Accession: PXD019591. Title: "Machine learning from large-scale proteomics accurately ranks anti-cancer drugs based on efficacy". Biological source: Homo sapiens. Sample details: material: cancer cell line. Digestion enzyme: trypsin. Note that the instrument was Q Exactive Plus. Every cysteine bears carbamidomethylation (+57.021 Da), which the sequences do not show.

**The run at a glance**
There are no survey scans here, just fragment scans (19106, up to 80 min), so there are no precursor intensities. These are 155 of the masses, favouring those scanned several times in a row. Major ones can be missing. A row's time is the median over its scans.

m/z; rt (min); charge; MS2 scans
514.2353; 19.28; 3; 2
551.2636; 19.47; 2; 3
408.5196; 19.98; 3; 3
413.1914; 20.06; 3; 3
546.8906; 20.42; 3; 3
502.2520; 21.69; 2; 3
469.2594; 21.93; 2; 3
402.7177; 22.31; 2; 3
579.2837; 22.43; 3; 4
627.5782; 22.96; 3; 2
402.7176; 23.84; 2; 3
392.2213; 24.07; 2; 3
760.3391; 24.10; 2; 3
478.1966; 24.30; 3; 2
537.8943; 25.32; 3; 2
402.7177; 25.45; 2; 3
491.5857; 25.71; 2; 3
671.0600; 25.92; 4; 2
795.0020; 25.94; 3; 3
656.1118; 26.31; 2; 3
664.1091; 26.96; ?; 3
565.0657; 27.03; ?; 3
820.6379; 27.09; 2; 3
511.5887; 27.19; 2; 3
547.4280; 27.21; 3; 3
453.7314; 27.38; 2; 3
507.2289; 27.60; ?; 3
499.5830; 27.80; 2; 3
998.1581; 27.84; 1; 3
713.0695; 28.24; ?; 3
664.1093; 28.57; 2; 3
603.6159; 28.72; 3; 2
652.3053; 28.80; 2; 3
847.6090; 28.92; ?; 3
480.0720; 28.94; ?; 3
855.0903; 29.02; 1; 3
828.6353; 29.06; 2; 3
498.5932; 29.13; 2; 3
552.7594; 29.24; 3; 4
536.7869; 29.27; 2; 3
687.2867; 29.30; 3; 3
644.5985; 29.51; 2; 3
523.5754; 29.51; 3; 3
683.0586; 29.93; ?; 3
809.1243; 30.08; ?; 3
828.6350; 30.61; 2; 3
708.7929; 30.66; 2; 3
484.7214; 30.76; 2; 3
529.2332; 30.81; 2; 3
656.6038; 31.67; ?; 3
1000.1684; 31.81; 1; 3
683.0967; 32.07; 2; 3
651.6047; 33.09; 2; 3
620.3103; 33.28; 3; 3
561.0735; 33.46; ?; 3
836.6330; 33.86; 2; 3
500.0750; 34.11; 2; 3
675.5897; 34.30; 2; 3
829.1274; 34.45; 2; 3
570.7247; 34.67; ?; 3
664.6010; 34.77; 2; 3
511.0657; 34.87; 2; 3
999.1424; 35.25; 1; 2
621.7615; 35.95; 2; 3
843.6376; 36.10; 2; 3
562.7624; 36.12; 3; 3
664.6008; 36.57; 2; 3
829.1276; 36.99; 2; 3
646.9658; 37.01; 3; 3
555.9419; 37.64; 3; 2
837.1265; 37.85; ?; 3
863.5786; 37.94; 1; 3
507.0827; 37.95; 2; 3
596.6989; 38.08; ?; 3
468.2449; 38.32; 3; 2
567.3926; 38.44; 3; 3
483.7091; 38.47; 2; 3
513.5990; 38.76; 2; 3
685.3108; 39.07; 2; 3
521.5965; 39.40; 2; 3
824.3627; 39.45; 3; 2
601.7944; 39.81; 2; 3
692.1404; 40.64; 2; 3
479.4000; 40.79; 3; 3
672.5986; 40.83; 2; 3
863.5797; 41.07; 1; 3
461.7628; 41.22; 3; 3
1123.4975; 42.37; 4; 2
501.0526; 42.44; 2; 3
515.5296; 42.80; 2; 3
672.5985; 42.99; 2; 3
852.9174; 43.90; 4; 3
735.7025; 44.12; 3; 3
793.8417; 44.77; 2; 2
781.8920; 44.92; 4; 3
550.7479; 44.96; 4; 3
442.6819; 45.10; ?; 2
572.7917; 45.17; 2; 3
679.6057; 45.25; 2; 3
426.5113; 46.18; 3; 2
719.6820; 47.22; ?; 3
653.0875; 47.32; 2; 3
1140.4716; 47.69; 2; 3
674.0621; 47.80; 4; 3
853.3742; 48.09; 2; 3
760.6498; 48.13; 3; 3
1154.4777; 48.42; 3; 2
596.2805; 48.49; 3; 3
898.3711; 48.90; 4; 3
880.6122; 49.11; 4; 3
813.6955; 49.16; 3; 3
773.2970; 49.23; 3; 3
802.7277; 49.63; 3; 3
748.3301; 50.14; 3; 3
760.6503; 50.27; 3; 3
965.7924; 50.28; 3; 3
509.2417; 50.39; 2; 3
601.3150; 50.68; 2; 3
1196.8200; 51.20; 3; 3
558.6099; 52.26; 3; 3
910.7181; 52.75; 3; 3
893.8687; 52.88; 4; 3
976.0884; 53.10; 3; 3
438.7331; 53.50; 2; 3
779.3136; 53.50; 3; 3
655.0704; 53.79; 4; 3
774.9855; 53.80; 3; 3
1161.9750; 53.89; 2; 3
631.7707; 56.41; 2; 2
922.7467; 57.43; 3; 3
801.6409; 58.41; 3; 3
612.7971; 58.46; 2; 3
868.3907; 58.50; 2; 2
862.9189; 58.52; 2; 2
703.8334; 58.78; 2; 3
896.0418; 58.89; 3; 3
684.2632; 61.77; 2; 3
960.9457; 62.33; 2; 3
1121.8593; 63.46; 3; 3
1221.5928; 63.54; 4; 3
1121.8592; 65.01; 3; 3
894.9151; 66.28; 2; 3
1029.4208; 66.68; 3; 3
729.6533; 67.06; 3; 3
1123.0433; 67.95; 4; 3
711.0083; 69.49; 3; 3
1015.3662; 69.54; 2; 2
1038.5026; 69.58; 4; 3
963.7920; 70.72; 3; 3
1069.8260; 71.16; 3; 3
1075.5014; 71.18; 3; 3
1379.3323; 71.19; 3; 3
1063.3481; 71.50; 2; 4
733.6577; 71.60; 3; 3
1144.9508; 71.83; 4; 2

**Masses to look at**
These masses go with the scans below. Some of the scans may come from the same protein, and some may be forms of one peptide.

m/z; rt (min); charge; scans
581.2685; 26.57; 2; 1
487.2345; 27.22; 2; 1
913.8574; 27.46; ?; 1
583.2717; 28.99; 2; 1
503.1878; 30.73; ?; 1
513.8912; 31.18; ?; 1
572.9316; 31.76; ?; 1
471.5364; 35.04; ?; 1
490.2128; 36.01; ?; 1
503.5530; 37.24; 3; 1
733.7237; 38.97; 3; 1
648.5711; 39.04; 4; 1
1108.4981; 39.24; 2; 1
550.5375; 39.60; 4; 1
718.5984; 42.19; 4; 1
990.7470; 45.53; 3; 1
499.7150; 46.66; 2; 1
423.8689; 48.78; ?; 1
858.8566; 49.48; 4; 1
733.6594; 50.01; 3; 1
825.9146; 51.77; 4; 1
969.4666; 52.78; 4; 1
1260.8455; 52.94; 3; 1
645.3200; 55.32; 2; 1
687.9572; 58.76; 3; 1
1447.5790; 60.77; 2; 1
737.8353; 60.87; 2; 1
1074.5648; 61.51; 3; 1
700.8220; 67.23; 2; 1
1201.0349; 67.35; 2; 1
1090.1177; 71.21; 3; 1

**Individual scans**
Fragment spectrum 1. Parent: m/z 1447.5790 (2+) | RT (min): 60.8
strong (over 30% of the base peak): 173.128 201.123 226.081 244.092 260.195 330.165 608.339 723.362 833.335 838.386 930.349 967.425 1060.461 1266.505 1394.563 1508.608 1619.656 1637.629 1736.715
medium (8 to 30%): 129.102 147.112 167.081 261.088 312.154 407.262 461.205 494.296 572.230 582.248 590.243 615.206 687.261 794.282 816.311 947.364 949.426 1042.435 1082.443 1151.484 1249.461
Peak labels:
  147.112 y1
  260.195 y2
  407.262 y3
  494.296 y4
  608.339 y5
  723.362 y6
  838.386 y7
  967.425 y8
  1082.443 y9
  1249.461 y10
  201.123 b2
  330.165 b3
  461.205 b4
  590.243 b5
  833.335 b7
  947.364 b8
  1060.461 b9
  129.102 y1-H2O
  949.426 y8-H2O
  1151.484 y10-H3PO4
  1266.505 y11-H3PO4
  1394.563 y13-H3PO4
  1508.608 y14-H3PO4
  1637.629 y15-H3PO4
  1736.715 y16-H3PO4
  312.154 b3-H2O
  572.230 b5-H2O
  687.261 b6-NH3
  816.311 b7-NH3
  930.349 b8-NH3
  1042.435 b9-H2O
  173.128 a2
  226.081 int EN-H2O
  244.092 int EN
  261.088 int EM
Peptide call: SLEMENENLVENGADS[+79.9663]DEDDNSFLK
How sure: 99%
Competing matches: n/a

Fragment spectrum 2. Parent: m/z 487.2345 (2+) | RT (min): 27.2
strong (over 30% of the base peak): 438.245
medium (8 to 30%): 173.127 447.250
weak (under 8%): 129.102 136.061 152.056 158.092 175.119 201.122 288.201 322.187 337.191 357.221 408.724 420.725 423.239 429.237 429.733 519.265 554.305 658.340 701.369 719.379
Peak labels:
  175.119 y1
  322.187 y2
  201.122 b2
  357.221 b3
  158.092 y1-NH3
  519.265 y4-H3PO4
  554.305 b5-H3PO4
  701.369 b6-H3PO4
  173.127 a2
  438.245 precursor-H3PO4^2+
Peptide call: SLRQS[+79.9663]FR
How sure: 95%
Competing matches: n/a

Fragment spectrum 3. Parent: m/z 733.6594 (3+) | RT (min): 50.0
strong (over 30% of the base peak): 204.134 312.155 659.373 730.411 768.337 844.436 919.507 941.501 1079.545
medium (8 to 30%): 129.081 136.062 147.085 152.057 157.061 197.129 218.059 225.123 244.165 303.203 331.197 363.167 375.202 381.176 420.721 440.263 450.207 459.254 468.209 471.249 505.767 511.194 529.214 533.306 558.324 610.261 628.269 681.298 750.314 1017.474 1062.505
Peak labels:
  244.165 y2
  331.197 y3
  459.254 y4
  558.324 y5
  659.373 y6
  730.411 y7
  941.501 y9
  471.249 y9^2+
  225.123 b2
  312.155 b3
  505.767 y10-H3PO4^2+
  381.176 b4-H2O
  468.209 b5-H2O
  197.129 a2
Peptide call: [-17.0265]-QISSSSTGCLSS[+79.9663]PNATVQSPK
How sure: 85%
Competing matches: [-17.0265]-QISS[+79.9663]SSTGCLSSPNATVQSPK - 5%
Positional isomers that this scan does not fully resolve.

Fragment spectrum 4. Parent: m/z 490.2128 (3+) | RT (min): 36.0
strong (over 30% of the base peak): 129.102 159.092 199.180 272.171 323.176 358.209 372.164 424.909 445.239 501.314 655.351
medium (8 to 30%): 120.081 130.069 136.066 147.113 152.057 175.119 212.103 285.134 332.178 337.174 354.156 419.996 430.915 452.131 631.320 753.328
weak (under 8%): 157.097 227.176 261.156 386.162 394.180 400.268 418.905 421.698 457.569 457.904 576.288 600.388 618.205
Peak labels:
  147.113 y1
  261.156 y2
  358.209 y3
  445.239 y4
  631.320 y5
  285.134 b2
  452.131 b3
  129.102 y1-H2O
  354.156 b3-H3PO4
  618.205 b5-H2O
  120.081 imm(F)
  159.092 imm(W)
Peptide call: FHS[+79.9663]PSTTWSPNK
How sure: 75%
Competing matches: FHSPS[+79.9663]TTWSPNK - 10%; FHSPST[+79.9663]TWSPNK - 10%
Positional isomers that this scan does not fully resolve.

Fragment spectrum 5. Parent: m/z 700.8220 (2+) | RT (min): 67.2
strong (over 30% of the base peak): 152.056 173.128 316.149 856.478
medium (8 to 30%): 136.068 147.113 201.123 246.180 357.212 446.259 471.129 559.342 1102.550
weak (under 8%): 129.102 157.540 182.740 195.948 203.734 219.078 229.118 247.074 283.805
Peak labels:
  147.113 y1
  246.180 y2
  446.259 y4
  559.342 y5
  201.123 b2
  316.149 b3
  129.102 y1-H2O
  357.212 y3-H2O
  856.478 y8-H3PO4
  1102.550 y10-H3PO4
  173.128 a2
  219.078 int DM-CO
  229.118 int LD
  247.074 int DM
Peptide call: SLDMDS[+79.9663]IIAEVK
How sure: 99%
Competing matches: n/a

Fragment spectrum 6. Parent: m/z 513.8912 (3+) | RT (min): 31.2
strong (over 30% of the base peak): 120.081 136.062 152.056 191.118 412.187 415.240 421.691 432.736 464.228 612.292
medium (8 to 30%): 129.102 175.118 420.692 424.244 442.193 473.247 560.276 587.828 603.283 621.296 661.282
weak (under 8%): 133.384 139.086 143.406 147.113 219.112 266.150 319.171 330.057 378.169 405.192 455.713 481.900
Peak labels:
  175.118 y1
  319.171 y3
  473.247 y5
  560.276 y6
  661.282 y12^2+
  219.112 b2
  612.292 y12-H3PO4^2+
  191.118 a2
  120.081 imm(F)
Peptide call: AFSSRSYT[+79.9663]SGPGSR
How sure: 25%
Competing matches: AFSSRS[+79.9663]YTSGPGSR - 20%; AFSS[+79.9663]RSYTSGPGSR - 20%; AFS[+79.9663]SRSYTSGPGSR - 20%
Positional isomers that this scan does not fully resolve.

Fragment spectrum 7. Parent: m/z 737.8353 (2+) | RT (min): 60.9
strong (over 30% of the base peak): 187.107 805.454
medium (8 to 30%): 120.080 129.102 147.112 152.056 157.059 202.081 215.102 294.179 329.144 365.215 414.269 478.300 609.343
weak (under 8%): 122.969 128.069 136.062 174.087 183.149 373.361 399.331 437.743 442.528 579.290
Peak labels:
  147.112 y1
  294.179 y2
  365.215 y3
  478.300 y4
  609.343 y5
  805.454 y7
  215.102 b2
  329.144 b3
  129.102 y1-H2O
  437.743 y8-H3PO4^2+
  187.107 a2
  174.087 int NS-CO
  202.081 int NS
  120.080 imm(F)
Peptide call: DVNSSS[+79.9663]PVMLAFK
How sure: 85%
Competing matches: DVNS[+79.9663]SSPVMLAFK - 10%; DVNSS[+79.9663]SPVMLAFK - 5%
Positional isomers that this scan does not fully resolve.

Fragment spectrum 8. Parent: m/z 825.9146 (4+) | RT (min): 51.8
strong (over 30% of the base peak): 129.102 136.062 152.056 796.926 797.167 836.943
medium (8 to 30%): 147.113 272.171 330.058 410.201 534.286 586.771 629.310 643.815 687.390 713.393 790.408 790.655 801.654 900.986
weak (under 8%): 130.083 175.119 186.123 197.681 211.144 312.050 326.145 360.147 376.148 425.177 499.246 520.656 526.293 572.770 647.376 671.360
Peak labels:
  147.113 y1
  534.286 y5
  647.376 y6
  687.390 y12^2+
  836.943 y15^2+
  900.986 y16^2+
  129.102 y1-H2O
Peptide call: TGSDHTNPTS[+79.9663]PLLVKPSDLLEENKINSSVK
How sure: 30%
Competing matches: T[+79.9663]GSDHTNPTSPLLVKPSDLLEENKINSSVK - 5%; TGS[+79.9663]DHTNPTSPLLVKPSDLLEENKINSSVK - 5%; TGSDHT[+79.9663]NPTSPLLVKPSDLLEENKINSSVK - 5%
Positional isomers that this scan does not fully resolve.

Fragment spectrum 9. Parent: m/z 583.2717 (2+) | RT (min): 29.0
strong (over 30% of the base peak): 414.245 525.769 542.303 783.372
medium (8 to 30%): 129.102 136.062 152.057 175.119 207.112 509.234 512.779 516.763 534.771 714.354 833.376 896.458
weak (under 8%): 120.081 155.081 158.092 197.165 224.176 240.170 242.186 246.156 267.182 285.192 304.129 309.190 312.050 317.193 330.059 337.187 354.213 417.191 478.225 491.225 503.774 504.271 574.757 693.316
Peak labels:
  175.119 y1
  246.156 y2
  317.193 y3
  354.213 b3
  158.092 y1-NH3
  714.354 y8-H3PO4
  337.187 b3-NH3
  574.757 precursor-NH3^2+
Peptide call: KPQAGT[+79.9663]GEAAR
How sure: 90%
Competing matches: n/a

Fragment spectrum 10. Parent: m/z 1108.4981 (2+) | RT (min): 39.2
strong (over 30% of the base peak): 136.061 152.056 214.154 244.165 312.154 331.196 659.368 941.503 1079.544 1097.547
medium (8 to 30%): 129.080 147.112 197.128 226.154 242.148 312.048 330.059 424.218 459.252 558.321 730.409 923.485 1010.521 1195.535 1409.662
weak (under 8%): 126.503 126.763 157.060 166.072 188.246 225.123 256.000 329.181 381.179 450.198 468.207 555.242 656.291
Relative to scan 3, the neutral mass is about 17.03 Da heavier. The peaks in common include that scan's y2, y3, y4, y5, y6, y7 and y9. Shifted by that mass: scan 3's b2 to 242.148, b3 to 329.181.
Peak labels:
  147.112 y1
  244.165 y2
  331.196 y3
  459.252 y4
  558.321 y5
  659.368 y6
  730.409 y7
  941.503 y9
  1195.535 y11
  242.148 b2
  329.181 b3
  226.154 y2-H2O
  923.485 y9-H2O
  1010.521 y10-H3PO4
  1097.547 y11-H3PO4
  225.123 b2-NH3
  312.154 b3-NH3
  214.154 a2
Peptide call: QISSSSTGCLSS[+79.9663]PNATVQSPK
How sure: 98%
Competing matches: n/a

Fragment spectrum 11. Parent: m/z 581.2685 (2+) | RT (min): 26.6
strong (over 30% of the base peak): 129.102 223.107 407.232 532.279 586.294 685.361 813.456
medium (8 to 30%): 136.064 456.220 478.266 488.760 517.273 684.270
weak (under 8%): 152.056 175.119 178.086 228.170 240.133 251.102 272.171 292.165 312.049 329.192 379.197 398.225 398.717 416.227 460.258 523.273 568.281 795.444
Peak labels:
  175.119 y1
  272.171 y2
  329.192 y3
  416.227 y4
  517.273 y5
  684.270 y6
  456.220 y8^2+
  251.102 b2
  379.197 b3
  478.266 b4
  586.294 y6-H3PO4
  685.361 y7-H3PO4
  813.456 y8-H3PO4
  407.232 y8-H3PO4^2+
  488.760 y9-H3PO4^2+
  460.258 b4-H2O
  223.107 a2
  532.279 precursor-H3PO4^2+
  228.170 int KV
  292.165 int YK
Peptide call: SYKVS[+79.9663]TSGPR
How sure: 98%
Competing matches: n/a

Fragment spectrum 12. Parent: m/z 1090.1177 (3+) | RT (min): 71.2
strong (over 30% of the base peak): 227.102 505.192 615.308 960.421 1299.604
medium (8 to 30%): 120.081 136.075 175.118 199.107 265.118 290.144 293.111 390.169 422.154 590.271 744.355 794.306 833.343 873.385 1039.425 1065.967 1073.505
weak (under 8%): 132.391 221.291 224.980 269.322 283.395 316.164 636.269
Peak labels:
  175.118 y1
  290.144 y2
  615.308 y5
  744.355 y6
  873.385 y7
  960.421 y8
  1073.505 y9
  1299.604 y11
  293.111 b2
  422.154 b3
  1039.425 b8
  265.118 a2
  199.107 int EP-CO
  227.102 int EP
  316.164 int PAF
  505.192 int PEYD
  120.081 imm(F)
  136.075 imm(Y)
Peptide call: YEEPEYDIPAFGFDS[+79.9663]EPELSEEPVEDR
How sure: 85%
Competing matches: n/a

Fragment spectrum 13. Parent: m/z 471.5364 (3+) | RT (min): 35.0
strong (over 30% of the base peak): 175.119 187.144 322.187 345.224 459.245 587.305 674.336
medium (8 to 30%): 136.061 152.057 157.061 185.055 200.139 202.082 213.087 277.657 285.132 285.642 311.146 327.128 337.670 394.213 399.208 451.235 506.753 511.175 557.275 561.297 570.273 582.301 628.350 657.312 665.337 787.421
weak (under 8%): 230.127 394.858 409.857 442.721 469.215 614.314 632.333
Peak labels:
  175.119 y1
  322.187 y2
  459.245 y3
  230.127 y3^2+
  587.305 y4
  674.336 y5
  337.670 y5^2+
  787.421 y6
  394.213 y6^2+
  451.235 y7^2+
  202.082 b2
  570.273 y4-NH3
  285.642 y4-NH3^2+
  657.312 y5-NH3
  442.721 y7-NH3^2+
  506.753 y8-H2O^2+
  557.275 y9-H3PO4^2+
  185.055 b2-NH3
  285.132 int HF
Peptide call: SNT[+79.9663]ENLSQHFR
How sure: 99%
Competing matches: n/a

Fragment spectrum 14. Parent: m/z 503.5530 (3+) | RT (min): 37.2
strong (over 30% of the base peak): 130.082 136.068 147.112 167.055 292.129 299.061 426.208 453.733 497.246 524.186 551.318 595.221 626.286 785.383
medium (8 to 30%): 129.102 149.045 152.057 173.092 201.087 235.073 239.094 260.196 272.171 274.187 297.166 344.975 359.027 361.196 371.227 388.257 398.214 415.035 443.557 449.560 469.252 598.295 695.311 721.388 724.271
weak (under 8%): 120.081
Peak labels:
  147.112 y1
  260.196 y2
  388.257 y3
  551.318 y4
  785.383 y6
  524.186 b4
  595.221 b5
  724.271 b6
  129.102 y1-H2O
  371.227 y3-NH3
  721.388 y6-CH4SO
  297.166 b3-H3PO4
  426.208 b4-H3PO4
  497.246 b5-H3PO4
  626.286 b6-H3PO4
  173.092 int AE-CO
  201.087 int AE
  235.073 int SM[+15.9949]
  292.129 int YQ
Peptide call: S[+79.9663]RAEAESM[+15.9949]YQIK
How sure: 99%
Competing matches: n/a

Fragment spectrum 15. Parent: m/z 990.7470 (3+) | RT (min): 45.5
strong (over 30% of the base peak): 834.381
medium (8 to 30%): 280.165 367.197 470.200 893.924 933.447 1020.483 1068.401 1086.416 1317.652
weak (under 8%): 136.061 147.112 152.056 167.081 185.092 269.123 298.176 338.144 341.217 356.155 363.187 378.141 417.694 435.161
Peak labels:
  147.112 y1
  363.187 y3
  834.381 y8
  417.694 y8^2+
  933.447 y9
  1020.483 y10
  1317.652 y13
  893.924 y18^2+
  378.141 b3
  167.081 b2-H3PO4
  280.165 b3-H3PO4
  367.197 b4-H3PO4
  1086.416 b11-H3PO4
  185.092 int PS
  269.123 int PGN
  298.176 int PIS
  356.155 int PGNS
  470.200 int PGNSN
Peptide call: S[+79.9663]PISDNSGCDAPGNSNPSLSVPSSAESEK
How sure: 45%
Competing matches: SPIS[+79.9663]DNSGCDAPGNSNPSLSVPSSAESEK - 25%; SPISDNS[+79.9663]GCDAPGNSNPSLSVPSSAESEK - 15%
Positional isomers that this scan does not fully resolve.

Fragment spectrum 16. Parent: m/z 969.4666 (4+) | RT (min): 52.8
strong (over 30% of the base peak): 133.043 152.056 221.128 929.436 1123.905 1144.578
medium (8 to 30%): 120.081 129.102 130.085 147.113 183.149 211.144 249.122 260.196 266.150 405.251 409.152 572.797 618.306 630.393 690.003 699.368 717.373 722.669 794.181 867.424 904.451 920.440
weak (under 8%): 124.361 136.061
Peak labels:
  147.113 y1
  260.196 y2
  618.306 y5
  717.373 y6
  1144.578 y10
  572.797 y10^2+
  722.669 y20^3+
  867.424 y33^4+
  249.122 b2
  409.152 b3
  129.102 y1-H2O
  130.085 y1-NH3
  699.368 y6-H2O
  929.436 y18-H3PO4^2+
  221.128 a2
  183.149 int PL-CO
  211.144 int PL
  405.251 int PPPL
  630.393 int PPPLPK
  120.081 imm(F)
  133.043 imm(C(cam))
Peptide call: TFCPPPLPKPSSTTPTPLVSETGGNS[+79.9663]PSDKVDNELK
How sure: 35%
Competing matches: TFCPPPLPKPSSTTPTPLVS[+79.9663]ETGGNSPSDKVDNELK - 20%; TFCPPPLPKPSSTTPT[+79.9663]PLVSETGGNSPSDKVDNELK - 10%; TFCPPPLPKPSSTT[+79.9663]PTPLVSETGGNSPSDKVDNELK - 10%
Positional isomers that this scan does not fully resolve.

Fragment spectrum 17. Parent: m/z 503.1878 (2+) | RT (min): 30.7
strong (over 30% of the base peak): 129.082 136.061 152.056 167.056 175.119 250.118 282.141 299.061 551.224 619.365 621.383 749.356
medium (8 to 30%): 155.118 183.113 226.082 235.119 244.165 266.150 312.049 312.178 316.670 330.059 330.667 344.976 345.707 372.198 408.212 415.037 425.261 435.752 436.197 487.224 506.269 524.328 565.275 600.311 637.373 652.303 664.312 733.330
Peak labels:
  175.119 y1
  436.197 y3
  551.224 y4
  664.312 y5
  372.198 y3-CH4SO
  487.224 y4-CH4SO
  600.311 y5-CH4SO
  733.330 y6-H3PO4
Peptide call: SSS[+79.9663]LDM[+15.9949]NR
How sure: 65%
Competing matches: SS[+79.9663]SLDM[+15.9949]NR - 15%; S[+79.9663]SSLDM[+15.9949]NR - 10%
Positional isomers that this scan does not fully resolve.

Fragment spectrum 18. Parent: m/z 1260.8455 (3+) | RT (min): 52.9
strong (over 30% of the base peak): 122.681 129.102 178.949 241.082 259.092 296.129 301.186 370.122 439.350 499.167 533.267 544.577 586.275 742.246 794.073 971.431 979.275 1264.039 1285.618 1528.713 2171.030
Peak labels:
  301.186 y3
  241.082 b2
  370.122 b3
  499.167 b4
  742.246 b6
  129.102 y1-H2O
  533.267 y5-H3PO4
  1285.618 y12-H3PO4
  971.431 y18-H3PO4^2+
  259.092 int EE
Peptide call: [-17.0265]-QEEEQDLDGEKGPSSEGPEEEDGEGFSFKYS[+79.9663]PGK
How sure: 60%
Competing matches: n/a

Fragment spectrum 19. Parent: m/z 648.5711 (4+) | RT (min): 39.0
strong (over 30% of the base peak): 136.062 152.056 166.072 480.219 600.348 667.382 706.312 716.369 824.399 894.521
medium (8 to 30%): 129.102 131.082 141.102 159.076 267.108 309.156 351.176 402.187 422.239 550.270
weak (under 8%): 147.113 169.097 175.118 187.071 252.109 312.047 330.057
Peak labels:
  175.118 y1
  600.348 y5
  716.369 y13^2+
  351.176 b3
  480.219 b4
  706.312 b6
  402.187 b7^2+
  894.521 y8-H3PO4
  667.382 y13-H3PO4^2+
  141.102 int PA-CO
  169.097 int PA
  252.109 int NH
  267.108 int HE
Peptide call: VNHEPEPAGGATPGATLPKS[+79.9663]PSQLR
How sure: 90%
Competing matches: n/a

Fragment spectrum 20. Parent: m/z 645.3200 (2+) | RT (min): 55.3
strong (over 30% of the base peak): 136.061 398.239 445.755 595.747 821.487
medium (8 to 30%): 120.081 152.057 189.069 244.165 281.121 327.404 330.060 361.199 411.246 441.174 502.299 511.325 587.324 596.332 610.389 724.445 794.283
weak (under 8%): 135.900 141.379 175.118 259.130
Peak labels:
  244.165 y2
  398.239 y4
  511.325 y5
  610.389 y6
  821.487 y8
  411.246 y8^2+
  189.069 b2
  445.755 y9-H3PO4^2+
  502.299 y10-H3PO4^2+
  596.332 precursor-H3PO4^2+
Peptide call: MGLS[+79.9663]PNVLPGPK
How sure: 99%
Competing matches: n/a

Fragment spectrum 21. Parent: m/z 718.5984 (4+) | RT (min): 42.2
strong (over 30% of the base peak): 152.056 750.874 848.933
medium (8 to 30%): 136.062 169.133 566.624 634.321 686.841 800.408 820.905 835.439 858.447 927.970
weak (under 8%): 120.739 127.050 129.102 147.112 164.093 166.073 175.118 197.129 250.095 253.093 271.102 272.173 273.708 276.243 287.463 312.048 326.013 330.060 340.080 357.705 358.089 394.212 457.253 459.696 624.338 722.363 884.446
Peak labels:
  175.118 y1
  457.253 y4
  357.705 y6^2+
  686.841 y12^2+
  722.363 y13^2+
  750.874 y14^2+
  800.408 y15^2+
  848.933 y16^2+
  884.446 y17^2+
  927.970 y18^2+
  459.696 b8^2+
  634.321 y11-H2O^2+
  271.102 b3-H3PO4
  169.133 int PV-CO
  197.129 int PV
Peptide call: NSS[+79.9663]PQRPAVSAPVGASEIAEETRPGQR
How sure: 65%
Competing matches: NS[+79.9663]SPQRPAVSAPVGASEIAEETRPGQR - 25%
Positional isomers that this scan does not fully resolve.

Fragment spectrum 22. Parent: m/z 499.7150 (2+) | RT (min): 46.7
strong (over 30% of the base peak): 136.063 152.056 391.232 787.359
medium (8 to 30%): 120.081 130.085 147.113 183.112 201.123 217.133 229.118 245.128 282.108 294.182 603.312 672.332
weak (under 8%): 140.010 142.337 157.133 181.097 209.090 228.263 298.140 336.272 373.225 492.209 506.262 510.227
Peak labels:
  147.113 y1
  294.182 y2
  391.232 y3
  506.262 y4
  603.312 y5
  229.118 b2
  130.085 y1-NH3
  373.225 y3-H2O
  672.332 y6-H3PO4
  787.359 y7-H3PO4
  298.140 b3-H3PO4
  510.227 b5-H3PO4
  201.123 a2
  217.133 int PF-CO
  245.128 int PF
  120.081 imm(F)
Peptide call: LDS[+79.9663]PDPFK
How sure: 99%
Competing matches: n/a

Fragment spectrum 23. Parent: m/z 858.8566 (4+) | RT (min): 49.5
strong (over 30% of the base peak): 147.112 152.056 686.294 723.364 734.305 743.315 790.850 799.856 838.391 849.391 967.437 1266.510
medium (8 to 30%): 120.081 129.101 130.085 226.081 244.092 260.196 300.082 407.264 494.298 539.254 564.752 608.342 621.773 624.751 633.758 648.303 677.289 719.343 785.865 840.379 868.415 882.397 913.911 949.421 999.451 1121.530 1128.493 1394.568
Relative to scan 1, the neutral mass is about 538.25 Da heavier. Shared peaks include scan 1's y1, y2, y3, y4, y5, y6, y7 and y8. Moved by the same mass: that scan's b3 to 868.415 (b8 here), b4 to 999.451 (b9 here), b5 to 1128.493 (b10 here).
Peak labels:
  147.112 y1
  260.196 y2
  407.264 y3
  494.298 y4
  608.342 y5
  723.364 y6
  838.391 y7
  967.437 y8
  539.254 b5
  868.415 b8
  999.451 b9
  1128.493 b10
  564.752 b10^2+
  621.773 b11^2+
  686.294 b12^2+
  743.315 b13^2+
  799.856 b14^2+
  849.391 b15^2+
  913.911 b16^2+
  129.101 y1-H2O
  130.085 y1-NH3
  949.421 y8-H2O
  1266.510 y11-H3PO4
  633.758 y11-H3PO4^2+
  1394.568 y13-H3PO4
  677.289 b12-H2O^2+
  734.305 b13-H2O^2+
  790.850 b14-H2O^2+
  840.379 b15-H2O^2+
  226.081 int EN-H2O
  244.092 int EN
  120.081 imm(F)
Peptide call: SKEGHSLEMENENLVENGADS[+79.9663]DEDDNSFLK
How sure: 99%
Competing matches: n/a

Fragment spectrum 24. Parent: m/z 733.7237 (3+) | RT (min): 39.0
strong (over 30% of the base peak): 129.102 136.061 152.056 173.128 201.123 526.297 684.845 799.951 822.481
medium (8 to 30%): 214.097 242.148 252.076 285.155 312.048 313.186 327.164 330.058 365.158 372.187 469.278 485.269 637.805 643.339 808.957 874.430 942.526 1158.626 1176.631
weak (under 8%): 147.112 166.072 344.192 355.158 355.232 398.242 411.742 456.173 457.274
Peak labels:
  147.112 y1
  469.278 y4
  526.297 y5
  822.481 y8
  411.742 y8^2+
  637.805 y12^2+
  201.123 b2
  372.187 b4
  485.269 b5
  129.102 y1-H2O
  1176.631 y12-H3PO4
  808.957 y16-H3PO4^2+
  355.158 b4-NH3
  173.128 a2
  344.192 a4
  457.274 a5
  285.155 int LGN
  313.186 int LQA
  355.232 int ILQ
  398.242 int LGNI
Peptide call: SLGNILQAKPTSS[+79.9663]PAKGPPQK
How sure: 55%
Competing matches: SLGNILQAKPTS[+79.9663]SPAKGPPQK - 20%; SLGNILQAKPT[+79.9663]SSPAKGPPQK - 15%
Positional isomers that this scan does not fully resolve.

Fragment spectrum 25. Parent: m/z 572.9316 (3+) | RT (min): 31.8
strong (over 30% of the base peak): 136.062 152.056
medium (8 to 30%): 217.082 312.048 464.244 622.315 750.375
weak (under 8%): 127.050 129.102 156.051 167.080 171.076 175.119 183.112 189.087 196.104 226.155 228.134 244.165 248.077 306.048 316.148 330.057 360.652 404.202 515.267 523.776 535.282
Peak labels:
  175.119 y1
  464.244 y4
  535.282 y5
  622.315 y6
  750.375 y8
  189.087 b2
  171.076 b2-H2O
Peptide call: TSPTVAT[+79.9663]QTGASATSTR
How sure: 30%
Competing matches: TSPT[+79.9663]VATQTGASATSTR - 25%; TS[+79.9663]PTVATQTGASATSTR - 20%; TSPTVATQT[+79.9663]GASATSTR - 15%
Positional isomers that this scan does not fully resolve.

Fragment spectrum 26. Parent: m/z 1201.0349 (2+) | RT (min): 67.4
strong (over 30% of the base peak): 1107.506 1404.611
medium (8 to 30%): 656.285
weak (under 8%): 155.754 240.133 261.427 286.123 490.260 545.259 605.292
Peak labels:
  490.260 y4
  605.292 y5
  1107.506 y9
  1404.611 y12-H3PO4
  656.285 b6-NH3
Peptide call: LQTTDNLLPMS[+79.9663]PEEFDEVSR
How sure: 60%
Competing matches: n/a

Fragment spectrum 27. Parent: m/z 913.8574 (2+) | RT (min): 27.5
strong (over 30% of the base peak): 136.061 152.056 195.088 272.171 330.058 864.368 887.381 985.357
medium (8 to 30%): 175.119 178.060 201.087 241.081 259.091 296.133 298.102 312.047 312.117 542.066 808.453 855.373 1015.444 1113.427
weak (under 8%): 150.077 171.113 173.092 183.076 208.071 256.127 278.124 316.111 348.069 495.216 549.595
Peak labels:
  175.119 y1
  272.171 y2
  985.357 y8
  1113.427 y10
  201.087 b2
  887.381 y8-H3PO4
  1015.444 y10-H3PO4
  183.076 b2-H2O
  312.117 b3-H2O
  173.092 a2
  256.127 int GPT
  298.102 int EEG-H2O
  316.111 int EEG
Peptide call: EAEEGPTGASESQDS[+79.9663]PR
How sure: 85%
Competing matches: EAEEGPTGASES[+79.9663]QDSPR - 5%
Positional isomers that this scan does not fully resolve.

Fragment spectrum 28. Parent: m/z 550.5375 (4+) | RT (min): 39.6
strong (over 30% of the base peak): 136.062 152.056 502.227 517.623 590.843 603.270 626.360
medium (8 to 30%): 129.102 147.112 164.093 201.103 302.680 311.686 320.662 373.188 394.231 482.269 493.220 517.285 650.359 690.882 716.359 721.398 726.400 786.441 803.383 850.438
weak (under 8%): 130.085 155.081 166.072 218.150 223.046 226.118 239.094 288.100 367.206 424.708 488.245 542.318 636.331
Peak labels:
  147.112 y1
  218.150 y2
  542.318 y11^2+
  590.843 y12^2+
  394.231 y12^3+
  626.360 y13^2+
  690.882 y14^2+
  726.400 y15^2+
  517.623 y16^3+
  482.269 b4
  129.102 y1-H2O
  130.085 y1-NH3
  367.206 b3-H2O
  650.359 b6-H3PO4
  721.398 b7-H3PO4
  850.438 b8-H3PO4
  226.118 int PQ
Peptide call: ERVPS[+79.9663]VAEAPQLRPAGTAAAK
How sure: 90%
Competing matches: n/a

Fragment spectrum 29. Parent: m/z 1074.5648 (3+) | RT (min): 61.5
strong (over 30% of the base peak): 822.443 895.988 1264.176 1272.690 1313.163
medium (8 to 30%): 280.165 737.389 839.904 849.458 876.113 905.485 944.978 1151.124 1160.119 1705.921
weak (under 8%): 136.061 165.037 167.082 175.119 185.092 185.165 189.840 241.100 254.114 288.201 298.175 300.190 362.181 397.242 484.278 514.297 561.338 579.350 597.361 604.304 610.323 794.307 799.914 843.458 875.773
Peak labels:
  175.119 y1
  288.201 y2
  514.297 y4
  822.443 y7
  839.904 y16^2+
  944.978 y18^2+
  1313.163 y28^2+
  300.190 b3
  397.242 b4
  484.278 b5
  597.361 b6
  610.323 y5-H2O
  895.988 y18-H3PO4^2+
  1264.176 y28-H3PO4^2+
  579.350 b6-H2O
  185.165 a2
  167.082 int SP-H2O
  185.092 int SP
  280.165 int LSP-H2O
  298.175 int LSP
Peptide call: VLSPSLPGAGGAGGLVPLPGAPGGRPS[+79.9663]PPNPELR
How sure: 90%
Competing matches: n/a

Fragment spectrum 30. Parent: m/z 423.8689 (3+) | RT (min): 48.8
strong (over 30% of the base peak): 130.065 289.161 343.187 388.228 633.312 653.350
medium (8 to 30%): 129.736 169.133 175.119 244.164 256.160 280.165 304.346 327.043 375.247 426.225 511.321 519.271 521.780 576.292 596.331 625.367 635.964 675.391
Peak labels:
  175.119 y1
  289.161 y2
  388.228 y3
  519.271 y4
  576.292 y5
  633.312 y6
  343.187 b2
  426.225 b3-H3PO4
  596.331 b5-H3PO4
  653.350 b6-H3PO4
Peptide call: RWT[+79.9663]LGGMVNR
How sure: 99%
Competing matches: n/a

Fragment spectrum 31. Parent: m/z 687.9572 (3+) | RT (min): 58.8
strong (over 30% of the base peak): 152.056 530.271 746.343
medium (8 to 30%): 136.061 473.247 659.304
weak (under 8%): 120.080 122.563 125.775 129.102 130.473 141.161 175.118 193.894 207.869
Peak labels:
  175.118 y1
  473.247 y4
  530.271 y5
  659.304 y6
  746.343 y7
  120.080 imm(F)
Peptide call: FS[+79.9663]LCSDNLEGISEGPSNR
How sure: 45%
Competing matches: FSLCS[+79.9663]DNLEGISEGPSNR - 40%
Positional isomers that this scan does not fully resolve.

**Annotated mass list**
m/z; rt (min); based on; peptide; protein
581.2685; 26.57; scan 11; SYKVS[+79.9663]TSGPR; KRT8 (or a close relative)
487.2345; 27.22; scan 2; SLRQS[+79.9663]FR; LLGL2 (or a close relative)
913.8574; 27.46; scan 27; EAEEGPTGASESQDS[+79.9663]PR (site uncertain); SH3PXD2A
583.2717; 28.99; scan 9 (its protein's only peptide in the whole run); KPQAGT[+79.9663]GEAAR; FAM27B (rests on one peptide)
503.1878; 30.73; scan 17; SSS[+79.9663]LDM[+15.9949]NR (site uncertain); REPS1
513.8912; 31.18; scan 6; AFSSRSYT[+79.9663]SGPGSR (site uncertain); KRT8 (or a close relative)
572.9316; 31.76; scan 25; TSPTVAT[+79.9663]QTGASATSTR (site uncertain); FAM117B
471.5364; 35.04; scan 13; SNT[+79.9663]ENLSQHFR; LIMA1
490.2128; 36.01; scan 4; FHS[+79.9663]PSTTWSPNK (site uncertain); SCAF11
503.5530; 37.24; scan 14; S[+79.9663]RAEAESM[+15.9949]YQIK; KRT8 (or a close relative)
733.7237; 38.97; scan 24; SLGNILQAKPTSS[+79.9663]PAKGPPQK (site uncertain); TCOF1
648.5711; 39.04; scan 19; VNHEPEPAGGATPGATLPKS[+79.9663]PSQLR; BIN1
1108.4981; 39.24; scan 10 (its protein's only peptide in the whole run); QISSSSTGCLSS[+79.9663]PNATVQSPK; IVNS1ABP (rests on one peptide)
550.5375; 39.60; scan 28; ERVPS[+79.9663]VAEAPQLRPAGTAAAK; KANK2
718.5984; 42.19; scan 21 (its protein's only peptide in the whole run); NSS[+79.9663]PQRPAVSAPVGASEIAEETRPGQR (site uncertain); ZNF853 (rests on one peptide)
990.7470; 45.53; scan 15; S[+79.9663]PISDNSGCDAPGNSNPSLSVPSSAESEK (site uncertain); SCAF11
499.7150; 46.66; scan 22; LDS[+79.9663]PDPFK; EPS15
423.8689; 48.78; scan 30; RWT[+79.9663]LGGMVNR; SH3PXD2A
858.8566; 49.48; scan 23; SKEGHSLEMENENLVENGADS[+79.9663]DEDDNSFLK; LIMA1
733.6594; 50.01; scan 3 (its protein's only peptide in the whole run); [-17.0265]-QISSSSTGCLSS[+79.9663]PNATVQSPK (site uncertain); IVNS1ABP (rests on one peptide)
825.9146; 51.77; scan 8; TGSDHTNPTS[+79.9663]PLLVKPSDLLEENKINSSVK (only a guess); REPS1, if the peptide is right
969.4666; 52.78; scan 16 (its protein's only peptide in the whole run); TFCPPPLPKPSSTTPTPLVSETGGNS[+79.9663]PSDKVDNELK (only a guess); QSER1, if the peptide is right (rests on one peptide)
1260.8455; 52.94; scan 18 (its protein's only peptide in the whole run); [-17.0265]-QEEEQDLDGEKGPSSEGPEEEDGEGFSFKYS[+79.9663]PGK (uncertain); MXRA7, if the peptide is right (rests on one peptide)
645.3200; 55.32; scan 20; MGLS[+79.9663]PNVLPGPK; DACH1
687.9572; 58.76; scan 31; FS[+79.9663]LCSDNLEGISEGPSNR (site uncertain); GAPVD1
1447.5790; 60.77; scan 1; SLEMENENLVENGADS[+79.9663]DEDDNSFLK; LIMA1
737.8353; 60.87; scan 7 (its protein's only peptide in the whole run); DVNSSS[+79.9663]PVMLAFK (site uncertain); TSNAX (rests on one peptide)
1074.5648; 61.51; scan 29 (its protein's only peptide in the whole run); VLSPSLPGAGGAGGLVPLPGAPGGRPS[+79.9663]PPNPELR; TBX1 (rests on one peptide)
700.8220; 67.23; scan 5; SLDMDS[+79.9663]IIAEVK; KRT8 (or a close relative)
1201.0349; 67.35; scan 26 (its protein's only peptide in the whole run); LQTTDNLLPMS[+79.9663]PEEFDEVSR (uncertain); STAT1, if the peptide is right (rests on one peptide)
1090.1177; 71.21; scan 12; YEEPEYDIPAFGFDS[+79.9663]EPELSEEPVEDR; SH3PXD2A

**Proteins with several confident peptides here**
- Scans 1, 13 and 23: 3 peptides of LIM domain and actin-binding protein 1 (LIMA1, Q9UHB6). These scans cover residues 55-65 and 666-695 of its 759 residues.
- Scans 4 and 15: 2 peptides of Protein SCAF11 (SCAF11, Q99590). These scans cover residues 338-366 and 794-805 of its 1463 residues.
- Scans 5, 6, 11 and 14: 4 peptides of Keratin, type II cytoskeletal 8 (KRT8, P05787). These scans cover residues 9-32, 253-264 and 274-285 of its 483 residues.
- Scans 12, 27 and 30: 3 peptides of SH3 and PX domain-containing protein 2A (SH3PXD2A, Q5TCZ1). These scans cover residues 254-263, 533-549 and 553-579 of its 1133 residues.